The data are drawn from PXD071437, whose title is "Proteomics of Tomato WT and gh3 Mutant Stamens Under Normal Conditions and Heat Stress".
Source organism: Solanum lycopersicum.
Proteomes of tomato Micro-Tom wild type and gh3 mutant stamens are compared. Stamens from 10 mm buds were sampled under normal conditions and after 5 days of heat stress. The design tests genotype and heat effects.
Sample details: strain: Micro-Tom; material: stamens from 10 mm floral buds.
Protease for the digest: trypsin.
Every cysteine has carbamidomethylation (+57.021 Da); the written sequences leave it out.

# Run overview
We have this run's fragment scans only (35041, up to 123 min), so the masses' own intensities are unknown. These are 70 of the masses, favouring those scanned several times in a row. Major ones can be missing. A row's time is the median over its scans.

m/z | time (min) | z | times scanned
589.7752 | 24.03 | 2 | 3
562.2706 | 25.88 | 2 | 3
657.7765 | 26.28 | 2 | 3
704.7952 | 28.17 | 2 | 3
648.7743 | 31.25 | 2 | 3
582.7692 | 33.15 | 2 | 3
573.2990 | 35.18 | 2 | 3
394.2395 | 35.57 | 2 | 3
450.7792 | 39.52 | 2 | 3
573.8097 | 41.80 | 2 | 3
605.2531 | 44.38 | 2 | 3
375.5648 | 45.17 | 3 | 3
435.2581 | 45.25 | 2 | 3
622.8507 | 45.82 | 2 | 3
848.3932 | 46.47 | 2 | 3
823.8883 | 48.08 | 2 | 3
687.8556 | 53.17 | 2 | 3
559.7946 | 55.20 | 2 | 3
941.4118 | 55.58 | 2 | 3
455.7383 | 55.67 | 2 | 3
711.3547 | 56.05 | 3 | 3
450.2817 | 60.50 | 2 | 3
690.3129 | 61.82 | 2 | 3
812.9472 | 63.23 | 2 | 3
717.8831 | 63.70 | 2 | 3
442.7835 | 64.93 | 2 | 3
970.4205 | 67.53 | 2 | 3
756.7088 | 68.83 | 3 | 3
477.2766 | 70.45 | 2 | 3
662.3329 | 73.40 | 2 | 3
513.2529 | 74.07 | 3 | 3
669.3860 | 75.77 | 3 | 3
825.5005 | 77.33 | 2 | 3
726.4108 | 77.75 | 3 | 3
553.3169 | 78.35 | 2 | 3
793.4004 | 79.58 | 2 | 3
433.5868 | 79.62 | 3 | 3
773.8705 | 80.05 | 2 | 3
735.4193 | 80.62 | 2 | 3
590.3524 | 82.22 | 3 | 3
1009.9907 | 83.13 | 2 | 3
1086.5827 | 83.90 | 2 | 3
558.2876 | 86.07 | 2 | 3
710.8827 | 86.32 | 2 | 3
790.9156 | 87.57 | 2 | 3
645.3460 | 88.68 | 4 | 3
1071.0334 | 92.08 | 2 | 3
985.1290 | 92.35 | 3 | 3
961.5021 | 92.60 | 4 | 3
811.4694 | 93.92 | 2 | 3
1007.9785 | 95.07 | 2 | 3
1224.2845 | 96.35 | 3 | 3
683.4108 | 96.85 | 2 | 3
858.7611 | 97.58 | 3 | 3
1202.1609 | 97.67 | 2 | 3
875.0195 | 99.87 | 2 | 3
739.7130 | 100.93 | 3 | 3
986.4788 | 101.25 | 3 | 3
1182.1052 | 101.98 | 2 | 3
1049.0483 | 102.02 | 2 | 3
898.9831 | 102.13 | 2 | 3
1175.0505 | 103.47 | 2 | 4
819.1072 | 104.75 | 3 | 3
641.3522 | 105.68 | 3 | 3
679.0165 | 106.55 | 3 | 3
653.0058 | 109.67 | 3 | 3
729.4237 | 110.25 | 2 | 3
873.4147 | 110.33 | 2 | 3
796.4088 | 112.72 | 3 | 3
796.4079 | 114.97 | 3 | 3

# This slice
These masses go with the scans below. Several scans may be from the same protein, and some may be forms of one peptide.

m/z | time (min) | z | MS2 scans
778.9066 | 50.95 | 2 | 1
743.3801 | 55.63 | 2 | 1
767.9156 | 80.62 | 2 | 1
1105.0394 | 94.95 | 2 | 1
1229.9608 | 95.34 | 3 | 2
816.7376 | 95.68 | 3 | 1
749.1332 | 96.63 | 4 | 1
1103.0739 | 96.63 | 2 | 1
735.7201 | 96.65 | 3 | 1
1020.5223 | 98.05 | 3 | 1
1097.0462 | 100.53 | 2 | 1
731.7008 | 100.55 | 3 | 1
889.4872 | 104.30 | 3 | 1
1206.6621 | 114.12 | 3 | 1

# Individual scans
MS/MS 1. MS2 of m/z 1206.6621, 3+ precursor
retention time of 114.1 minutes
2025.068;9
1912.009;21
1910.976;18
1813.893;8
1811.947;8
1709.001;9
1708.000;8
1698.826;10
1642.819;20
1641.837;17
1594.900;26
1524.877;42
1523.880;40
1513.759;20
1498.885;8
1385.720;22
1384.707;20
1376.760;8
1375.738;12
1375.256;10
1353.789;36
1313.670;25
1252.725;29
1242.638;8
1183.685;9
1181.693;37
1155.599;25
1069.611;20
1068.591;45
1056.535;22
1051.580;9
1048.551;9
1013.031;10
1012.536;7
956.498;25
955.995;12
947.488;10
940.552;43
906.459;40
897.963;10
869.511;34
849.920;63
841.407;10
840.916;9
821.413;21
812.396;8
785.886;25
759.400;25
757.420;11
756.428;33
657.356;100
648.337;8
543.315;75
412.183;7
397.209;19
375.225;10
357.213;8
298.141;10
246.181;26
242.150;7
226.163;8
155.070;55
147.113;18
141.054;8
What each peak is: [(147.113, "y1 +K"), (246.181, "y2 +V"), (375.225, "y3 +E"), (543.315, "y5 +PA"), (657.356, "y6 +N"), (756.428, "y7 +V"), (869.511, "y8 +L"), (940.552, "y9 +A"), (1068.591, "y10 +Q"), (1181.693, "y11 +L"), (1252.725, "y12 +A"), (1353.789, "y13 +T"), (1523.880, "y15 +GL"), (1594.900, "y16 +A"), (1708.000, "y17 +I"), (759.400, "b7"), (1056.535, "b10 +PAE"), (1155.599, "b11 +V"), (1242.638, "b12 +S"), (1313.670, "b13 +A"), (1384.707, "b14 +A"), (1513.759, "b15 +E"), (785.886, "b16(2+) +G"), (821.413, "b17(2+) +A"), (1698.826, "b18 +G"), (849.920, "b18(2+)"), (906.459, "b19(2+) +L"), (1910.976, "b20 +V"), (955.995, "b20(2+)"), (1012.536, "b21(2+) +I"), (1375.256, "b29(2+)"), (357.213, "y3-H2O"), (1051.580, "y10-NH3"), (298.141, "b3-H2O"), (648.337, "b13-H2O(2+)"), (812.396, "b17-H2O(2+)"), (840.916, "b18-H2O(2+)"), (841.407, "b18-NH3(2+)"), (947.488, "b20-NH3(2+)"), (242.150, "int LQ"), (397.209, "int PAEV"), (412.183, "int NPAE"), (956.498, "b20(2+) iso1"), (1013.031, "b21(2+) iso1"), (1385.720, "b14 iso1"), (1524.877, "y15 iso1"), (1709.001, "y17 iso1")]
Candidate peptides:
#1 DSLTVSRPAEVSAAEGAGLVIAGLTALQALVNPAEVK: confident
Source protein: Fructose-bisphosphate aldolase (FBA4, A0A3Q7I3U9)

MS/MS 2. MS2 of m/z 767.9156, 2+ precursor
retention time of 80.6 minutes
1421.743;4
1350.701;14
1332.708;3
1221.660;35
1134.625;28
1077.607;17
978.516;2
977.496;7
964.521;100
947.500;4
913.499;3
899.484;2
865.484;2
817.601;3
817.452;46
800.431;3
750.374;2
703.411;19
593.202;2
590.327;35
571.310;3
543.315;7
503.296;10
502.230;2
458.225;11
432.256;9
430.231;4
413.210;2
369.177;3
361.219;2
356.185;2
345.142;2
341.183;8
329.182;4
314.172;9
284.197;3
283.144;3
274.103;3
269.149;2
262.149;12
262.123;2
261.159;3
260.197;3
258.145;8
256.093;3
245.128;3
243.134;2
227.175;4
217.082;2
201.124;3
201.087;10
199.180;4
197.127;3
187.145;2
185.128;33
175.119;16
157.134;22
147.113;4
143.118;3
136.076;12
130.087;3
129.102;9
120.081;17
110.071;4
What each peak is: [(175.119, "y1 +R"), (262.149, "y2 +S"), (361.219, "y3 +V"), (432.256, "y4 +A"), (503.296, "y5 +A"), (590.327, "y6 +S"), (703.411, "y7 +L"), (817.452, "y8 +N"), (964.521, "y9 +F"), (1077.607, "y10 +I"), (1134.625, "y11 +G"), (1221.660, "y12 +S"), (1350.701, "y13 +E"), (1421.743, "y14 +A"), (185.128, "b2 +LA"), (314.172, "b3 +E"), (458.225, "b5 +SG"), (571.310, "b6 +I"), (245.128, "y2-NH3"), (800.431, "y8-NH3"), (947.500, "y9-NH3"), (157.134, "a2"), (430.231, "a5"), (543.315, "a6"), (201.087, "int AE"), (201.124, "int LS"), (217.082, "int ES"), (256.093, "int ESG-H2O"), (258.145, "int SGI"), (261.159, "int IF"), (274.103, "int ESG"), (329.182, "int SAAV"), (345.142, "int AESG"), (120.081, "F immonium")]
Candidate peptides:
#1 LAESGIFNLSAAVSR: confident
Source protein: Alcohol dehydrogenase-like C-terminal domain-containing protein (A0A3Q7HI60)

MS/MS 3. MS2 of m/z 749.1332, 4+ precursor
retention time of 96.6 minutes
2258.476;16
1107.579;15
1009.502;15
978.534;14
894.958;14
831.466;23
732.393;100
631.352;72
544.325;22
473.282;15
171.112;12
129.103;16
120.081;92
What each peak is: [(473.282, "y4"), (544.325, "y5 +A"), (631.352, "y6 +S"), (732.393, "y7 +T"), (831.466, "y8 +V"), (978.534, "y9 +F"), (1107.579, "y10 +E"), (171.112, "int IG"), (120.081, "F immonium")]
Candidate peptides:
#1 EKEIGQLGFDKDDQLAVEFVTSAANIR: probable
Source protein: SUMO-activating enzyme subunit (LOC101267748, A0A3Q7FDX0)

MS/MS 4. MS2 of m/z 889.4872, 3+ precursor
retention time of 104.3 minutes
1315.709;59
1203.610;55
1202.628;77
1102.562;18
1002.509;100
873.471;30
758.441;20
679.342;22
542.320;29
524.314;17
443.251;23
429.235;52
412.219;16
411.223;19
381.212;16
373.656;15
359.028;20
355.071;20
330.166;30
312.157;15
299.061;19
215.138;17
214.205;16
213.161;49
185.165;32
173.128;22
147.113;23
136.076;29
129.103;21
What each peak is: [(147.113, "y1 +K"), (758.441, "y6"), (873.471, "y7 +D"), (1002.509, "y8 +E"), (1202.628, "y10 +TV"), (1315.709, "y11 +L"), (213.161, "b2 +VL"), (429.235, "b4 +SE"), (542.320, "b5 +L"), (129.103, "y1-H2O"), (411.223, "b4-H2O"), (524.314, "b5-H2O"), (185.165, "a2"), (215.138, "int TI"), (312.157, "int LSE-H2O"), (330.166, "int LSE"), (381.212, "int PSPV"), (412.219, "int PVTGG"), (443.251, "int LSEL")]
Candidate peptides:
#1 VLSELPSPVTGGTILTVEDLQQELK: probable
Source protein: SUMO-activating enzyme subunit (LOC101267748, A0A3Q7FDX0)

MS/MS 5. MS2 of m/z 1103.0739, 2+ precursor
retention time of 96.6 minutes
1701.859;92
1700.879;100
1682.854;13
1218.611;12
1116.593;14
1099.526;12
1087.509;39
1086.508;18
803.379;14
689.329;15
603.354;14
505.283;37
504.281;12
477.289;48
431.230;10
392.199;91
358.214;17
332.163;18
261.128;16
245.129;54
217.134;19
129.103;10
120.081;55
What each peak is: [(504.281, "y5"), (603.354, "y6 +V"), (1116.593, "y11"), (1700.879, "y17"), (245.129, "b2 +FP"), (392.199, "b3 +F"), (505.283, "b4 +I"), (129.103, "y1-H2O"), (1682.854, "y17-H2O"), (217.134, "a2"), (477.289, "a4"), (358.214, "int PFI"), (120.081, "F immonium")]
Candidate peptides:
#1 FPFIPTTDVAGEVVEVGSNVK: probable
Source protein: Fructose-bisphosphate aldolase (FBA4, A0A3Q7I3U9)

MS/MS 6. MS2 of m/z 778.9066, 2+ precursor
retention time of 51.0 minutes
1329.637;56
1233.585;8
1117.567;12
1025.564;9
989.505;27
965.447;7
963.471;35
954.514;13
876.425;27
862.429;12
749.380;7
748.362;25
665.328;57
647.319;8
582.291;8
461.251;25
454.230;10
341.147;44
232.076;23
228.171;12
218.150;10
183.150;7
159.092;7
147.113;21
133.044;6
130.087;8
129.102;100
What each peak is: [(147.113, "y1 +K"), (218.150, "y2 +A"), (461.251, "y4 +GW"), (647.319, "y6 +AD"), (748.362, "y7 +T"), (876.425, "y8 +Q"), (989.505, "y9 +L"), (1117.567, "y10 +Q"), (1329.637, "y12 +PD"), (665.328, "y12(2+)"), (228.171, "b2 +KV"), (129.102, "y1-H2O"), (130.087, "y1-NH3"), (341.147, "int PDQ"), (454.230, "int PDQL"), (582.291, "int PDQLQ"), (159.092, "W immonium")]
Candidate peptides:
#1 KVPDQLQTADGWAK: confident
Source protein: Photosystem I reaction center subunit XI, chloroplastic (LOC101265249, A0A3Q7H287)

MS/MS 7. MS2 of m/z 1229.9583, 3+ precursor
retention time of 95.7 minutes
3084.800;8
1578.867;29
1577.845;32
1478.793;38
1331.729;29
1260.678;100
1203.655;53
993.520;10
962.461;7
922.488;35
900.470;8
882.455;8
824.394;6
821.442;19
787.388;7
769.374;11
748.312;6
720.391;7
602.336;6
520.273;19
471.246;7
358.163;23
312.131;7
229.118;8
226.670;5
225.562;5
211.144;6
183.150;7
What each peak is: -
Candidate peptides: no peptide assigned

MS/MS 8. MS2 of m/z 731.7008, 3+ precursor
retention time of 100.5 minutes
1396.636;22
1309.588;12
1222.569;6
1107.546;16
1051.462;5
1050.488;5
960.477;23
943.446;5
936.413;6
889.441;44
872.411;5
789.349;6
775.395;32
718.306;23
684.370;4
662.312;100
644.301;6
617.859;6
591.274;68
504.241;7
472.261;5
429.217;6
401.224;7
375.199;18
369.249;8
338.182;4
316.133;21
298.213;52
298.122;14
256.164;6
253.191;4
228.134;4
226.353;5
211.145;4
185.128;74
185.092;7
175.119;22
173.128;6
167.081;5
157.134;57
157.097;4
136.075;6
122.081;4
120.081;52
What each peak is: [(175.119, "y1 +R"), (375.199, "y3 +AE"), (504.241, "y4 +E"), (591.274, "y5 +S"), (662.312, "y6 +A"), (775.395, "y7 +L"), (889.441, "y8 +N"), (960.477, "y9 +A"), (1107.546, "y10 +F"), (1222.569, "y11 +D"), (1396.636, "y13 +SS"), (185.128, "b2 +AI"), (298.213, "b3 +I"), (369.249, "b4 +A"), (684.370, "b7 +PSM"), (644.301, "y6-H2O"), (872.411, "y8-NH3"), (943.446, "y9-NH3"), (157.134, "a2"), (157.097, "int PS-CO"), (167.081, "int PS-H2O"), (185.092, "int PS"), (228.134, "int NL"), (298.122, "int PSM-H2O"), (316.133, "int PSM"), (429.217, "int PSML"), (120.081, "F immonium")]
Candidate peptides:
#1 AIIAPSMLSSDFANLASEAER: confident
Source protein: Ribulose-phosphate 3-epimerase (LOC101262009, A0A3Q7GCG9)

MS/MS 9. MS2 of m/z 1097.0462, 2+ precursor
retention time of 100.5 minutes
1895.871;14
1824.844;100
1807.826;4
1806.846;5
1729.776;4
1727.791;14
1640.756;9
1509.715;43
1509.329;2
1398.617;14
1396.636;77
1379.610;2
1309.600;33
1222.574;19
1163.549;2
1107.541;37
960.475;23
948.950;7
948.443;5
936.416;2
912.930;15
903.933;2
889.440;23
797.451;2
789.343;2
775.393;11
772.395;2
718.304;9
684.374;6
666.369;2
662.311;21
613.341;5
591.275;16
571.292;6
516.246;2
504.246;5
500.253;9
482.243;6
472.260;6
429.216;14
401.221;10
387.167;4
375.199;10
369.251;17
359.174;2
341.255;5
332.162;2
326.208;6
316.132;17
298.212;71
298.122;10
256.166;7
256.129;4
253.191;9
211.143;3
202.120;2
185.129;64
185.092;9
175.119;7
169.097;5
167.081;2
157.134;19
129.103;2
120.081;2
The same neutral mass as scan 8, in a different charge state and at about the same time. Recurring here: scan 8's y5, y6, y7, y8, y9, y10, y11 and y13.
What each peak is: [(175.119, "y1 +R"), (375.199, "y3 +AE"), (504.246, "y4 +E"), (591.275, "y5 +S"), (662.311, "y6 +A"), (775.393, "y7 +L"), (889.440, "y8 +N"), (960.475, "y9 +A"), (1107.541, "y10 +F"), (1222.574, "y11 +D"), (1309.600, "y12 +S"), (1396.636, "y13 +S"), (1509.715, "y14 +L"), (1640.756, "y15 +M"), (1727.791, "y16 +S"), (1824.844, "y17 +P"), (912.930, "y17(2+)"), (1895.871, "y18 +A"), (948.443, "y18(2+)"), (185.129, "b2 +AI"), (298.212, "b3 +I"), (369.251, "b4 +A"), (684.374, "b7 +PSM"), (797.451, "b8 +L"), (1379.610, "y13-NH3"), (1806.846, "y17-H2O"), (1807.826, "y17-NH3"), (666.369, "b7-H2O"), (157.134, "a2"), (341.255, "a4"), (167.081, "int PS-H2O"), (169.097, "int AP"), (185.092, "int PS"), (256.129, "int APS"), (298.122, "int PSM-H2O"), (316.132, "int PSM"), (332.162, "int SML"), (387.167, "int APSM"), (429.216, "int PSML"), (516.246, "int PSMLS"), (120.081, "F immonium"), (948.950, "y18(2+) iso1")]
Candidate peptides:
#1 AIIAPSMLSSDFANLASEAER: confident
Source protein: Ribulose-phosphate 3-epimerase (LOC101262009, A0A3Q7GCG9)

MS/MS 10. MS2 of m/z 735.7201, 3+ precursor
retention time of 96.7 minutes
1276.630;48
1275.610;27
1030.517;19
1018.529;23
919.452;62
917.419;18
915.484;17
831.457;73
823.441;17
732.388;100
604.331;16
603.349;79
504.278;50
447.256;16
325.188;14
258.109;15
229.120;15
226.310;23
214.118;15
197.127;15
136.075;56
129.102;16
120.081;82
What each peak is: [(447.256, "y4"), (504.278, "y5 +G"), (603.349, "y6 +V"), (732.388, "y7 +E"), (831.457, "y8 +V"), (919.452, "b8"), (1018.529, "b9 +V"), (1275.610, "b12 +AGE"), (129.102, "y1-H2O"), (214.118, "int NV"), (229.120, "int EV"), (258.109, "int AGE"), (120.081, "F immonium")]
Candidate peptides:
#1 FPFIPTTDVAGEVVEVGSNVK: probable
Source protein: Fructose-bisphosphate aldolase (FBA4, A0A3Q7I3U9)

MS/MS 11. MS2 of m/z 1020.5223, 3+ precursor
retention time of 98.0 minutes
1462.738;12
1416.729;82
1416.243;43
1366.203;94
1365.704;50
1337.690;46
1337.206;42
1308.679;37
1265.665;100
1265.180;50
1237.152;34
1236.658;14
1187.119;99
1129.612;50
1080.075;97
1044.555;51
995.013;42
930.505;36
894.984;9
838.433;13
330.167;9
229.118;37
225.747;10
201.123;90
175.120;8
What each peak is: [(175.120, "y1 +R"), (1365.704, "y11"), (1462.738, "y12 +P"), (838.433, "y14(2+) +GR"), (894.984, "y15(2+) +L"), (930.505, "y16(2+) +A"), (995.013, "y17(2+) +E"), (1044.555, "y18(2+) +V"), (1080.075, "y19(2+) +A"), (1129.612, "y20(2+) +V"), (1187.119, "y21(2+) +D"), (1236.658, "y22(2+) +V"), (1265.180, "y23(2+) +G"), (1308.679, "y24(2+) +S"), (1337.206, "y25(2+) +G"), (1416.243, "y27(2+) +TG"), (229.118, "b2 +DI"), (330.167, "b3 +T"), (201.123, "a2"), (1237.152, "y22(2+) iso1")]
Candidate peptides:
#1 DITGGSGVDVAVEALGRPQTFLQCVQSVR: confident
Source protein: Alcohol dehydrogenase-like C-terminal domain-containing protein (A0A3Q7HI60)

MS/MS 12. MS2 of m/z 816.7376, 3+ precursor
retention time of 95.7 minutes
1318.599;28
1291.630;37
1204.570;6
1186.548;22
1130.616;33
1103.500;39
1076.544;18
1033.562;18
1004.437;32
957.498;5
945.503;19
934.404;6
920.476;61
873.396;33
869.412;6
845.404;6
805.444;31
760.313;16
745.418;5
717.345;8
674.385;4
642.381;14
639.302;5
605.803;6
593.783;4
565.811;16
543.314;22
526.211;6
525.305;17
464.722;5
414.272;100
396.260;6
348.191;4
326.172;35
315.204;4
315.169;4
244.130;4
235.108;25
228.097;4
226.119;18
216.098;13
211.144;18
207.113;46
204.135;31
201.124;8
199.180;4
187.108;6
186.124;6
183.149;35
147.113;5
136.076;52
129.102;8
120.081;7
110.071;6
What each peak is: [(147.113, "y1 +K"), (204.135, "y2 +G"), (414.272, "y4 +PL"), (543.314, "y5 +E"), (642.381, "y6 +V"), (805.444, "y7 +Y"), (920.476, "y8 +D"), (1033.562, "y9 +L"), (1130.616, "y10 +P"), (565.811, "y10(2+)"), (235.108, "b2 +AY"), (348.191, "b3 +L"), (760.313, "b6 +DCH"), (873.396, "b7 +L"), (1004.437, "b8 +M"), (1103.500, "b9 +V"), (1318.599, "b11 +TN"), (129.102, "y1-H2O"), (186.124, "y2-H2O"), (187.108, "y2-NH3"), (396.260, "y4-H2O"), (525.305, "y5-H2O"), (1186.548, "b10-H2O"), (593.783, "b10-H2O(2+)"), (207.113, "a2"), (845.404, "a7"), (183.149, "int PL-CO"), (201.124, "int VT"), (211.144, "int PL"), (216.098, "int TN"), (315.169, "int VTN"), (326.172, "int PLD"), (526.211, "int LDCH"), (717.345, "int PLDYVE"), (110.071, "H immonium"), (136.076, "Y immonium")]
Candidate peptides:
#1 AYLDCHLMVTNPLDYVEPLGK: confident
Source protein: Ribulose-phosphate 3-epimerase (LOC101262009, A0A3Q7GCG9)

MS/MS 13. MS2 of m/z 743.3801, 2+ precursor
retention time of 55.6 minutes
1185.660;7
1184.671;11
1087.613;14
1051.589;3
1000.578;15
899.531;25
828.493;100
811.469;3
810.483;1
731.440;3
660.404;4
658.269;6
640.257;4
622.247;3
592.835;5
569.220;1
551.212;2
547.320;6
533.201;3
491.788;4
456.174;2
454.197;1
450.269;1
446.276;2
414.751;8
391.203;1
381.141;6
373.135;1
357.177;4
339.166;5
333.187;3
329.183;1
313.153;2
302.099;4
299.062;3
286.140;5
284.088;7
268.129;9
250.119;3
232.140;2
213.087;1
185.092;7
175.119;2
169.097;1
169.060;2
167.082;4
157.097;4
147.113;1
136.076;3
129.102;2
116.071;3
What each peak is: [(175.119, "y1 +R"), (232.140, "y2 +G"), (333.187, "y3 +T"), (446.276, "y4 +L"), (547.320, "y5 +T"), (660.404, "y6 +L"), (731.440, "y7 +A"), (828.493, "y8 +P"), (414.751, "y8(2+)"), (899.531, "y9 +A"), (450.269, "y9(2+)"), (1000.578, "y10 +T"), (1087.613, "y11 +S"), (1184.671, "y12 +P"), (592.835, "y12(2+)"), (302.099, "b3 +EGD"), (658.269, "b7"), (810.483, "y8-H2O"), (811.469, "y8-NH3"), (491.788, "y10-H2O(2+)"), (169.060, "b2-H2O"), (284.088, "b3-H2O"), (381.141, "b4-H2O"), (569.220, "b6-H2O"), (640.257, "b7-H2O"), (157.097, "int PS-CO"), (167.082, "int PS-H2O"), (169.097, "int AP"), (185.092, "int PS"), (213.087, "int DP"), (268.129, "int PST-H2O"), (286.140, "int PST"), (357.177, "int PSTA")]
Candidate peptides:
#1 EGDPSTAPALTLTGR: confident
Source protein: Photosystem I reaction center subunit XI, chloroplastic (LOC101265249, A0A3Q7H287)

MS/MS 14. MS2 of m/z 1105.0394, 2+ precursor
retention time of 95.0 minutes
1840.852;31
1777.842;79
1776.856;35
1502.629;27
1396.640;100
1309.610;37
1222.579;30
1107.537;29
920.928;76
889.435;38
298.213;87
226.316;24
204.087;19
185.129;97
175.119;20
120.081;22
Against scan 8, the neutral mass is about 15.98 Da heavier. The peaks in common include scan 8's b2, b3, y1, y8, y10, y11 and y13.
What each peak is: [(175.119, "y1 +R"), (889.435, "y8"), (1107.537, "y10 +FA"), (1222.579, "y11 +D"), (1309.610, "y12 +S"), (1396.640, "y13 +S"), (1840.852, "y17"), (920.928, "y17(2+)"), (185.129, "b2 +AI"), (298.213, "b3 +I"), (1776.856, "y17-CH4SO"), (120.081, "F immonium")]
Candidate peptides:
#1 AIIAPSM[Oxidation]LSSDFANLASEAER: probable
Source protein: Ribulose-phosphate 3-epimerase (LOC101262009, A0A3Q7GCG9)

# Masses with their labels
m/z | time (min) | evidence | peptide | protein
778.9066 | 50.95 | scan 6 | KVPDQLQTADGWAK | Photosystem I reaction center subunit XI, chloroplastic (A0A3Q7H287)
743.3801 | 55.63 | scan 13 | EGDPSTAPALTLTGR | Photosystem I reaction center subunit XI, chloroplastic (A0A3Q7H287)
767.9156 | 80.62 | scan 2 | LAESGIFNLSAAVSR | Alcohol dehydrogenase-like C-terminal domain-containing protein (A0A3Q7HI60)
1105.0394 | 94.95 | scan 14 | AIIAPSM[Oxidation]LSSDFANLASEAER | Ribulose-phosphate 3-epimerase (A0A3Q7GCG9)
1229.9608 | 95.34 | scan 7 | unassigned | -
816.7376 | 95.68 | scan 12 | AYLDCHLMVTNPLDYVEPLGK | Ribulose-phosphate 3-epimerase (A0A3Q7GCG9)
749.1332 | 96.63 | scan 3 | EKEIGQLGFDKDDQLAVEFVTSAANIR | SUMO-activating enzyme subunit (A0A3Q7FDX0)
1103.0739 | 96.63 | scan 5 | FPFIPTTDVAGEVVEVGSNVK | FBA4
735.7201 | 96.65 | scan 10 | FPFIPTTDVAGEVVEVGSNVK | FBA4
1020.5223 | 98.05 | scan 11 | DITGGSGVDVAVEALGRPQTFLQCVQSVR | Alcohol dehydrogenase-like C-terminal domain-containing protein (A0A3Q7HI60)
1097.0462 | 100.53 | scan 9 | AIIAPSMLSSDFANLASEAER | Ribulose-phosphate 3-epimerase (A0A3Q7GCG9)
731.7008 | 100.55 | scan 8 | AIIAPSMLSSDFANLASEAER | Ribulose-phosphate 3-epimerase (A0A3Q7GCG9)
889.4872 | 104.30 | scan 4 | VLSELPSPVTGGTILTVEDLQQELK | SUMO-activating enzyme subunit (A0A3Q7FDX0)
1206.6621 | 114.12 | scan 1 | DSLTVSRPAEVSAAEGAGLVIAGLTALQALVNPAEVK | FBA4

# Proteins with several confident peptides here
- Scans 1, 5 and 10: 2 peptides of Fructose-bisphosphate aldolase (FBA4, A0A3Q7I3U9). These scans cover residues 65-85 and 113-149 of its 329 residues.
- Scans 2 and 11: 2 peptides of Alcohol dehydrogenase-like C-terminal domain-containing protein (A0A3Q7HI60). These scans cover residues 52-80 and 129-143 of its 171 residues.
- Scans 3 and 4: 2 peptides of SUMO-activating enzyme subunit (LOC101267748, A0A3Q7FDX0). These scans cover residues 328-354 and 499-523 of its 650 residues.
- Scans 6 and 13: 2 peptides of Photosystem I reaction center subunit XI, chloroplastic (LOC101265249, A0A3Q7H287). These scans cover residues 161-175 and 177-190 of its 220 residues.
- Scans 8, 9, 12 and 14: 2 peptides of Ribulose-phosphate 3-epimerase (LOC101262009, A0A3Q7GCG9). These scans cover residues 4-24 and 62-82 of its 225 residues.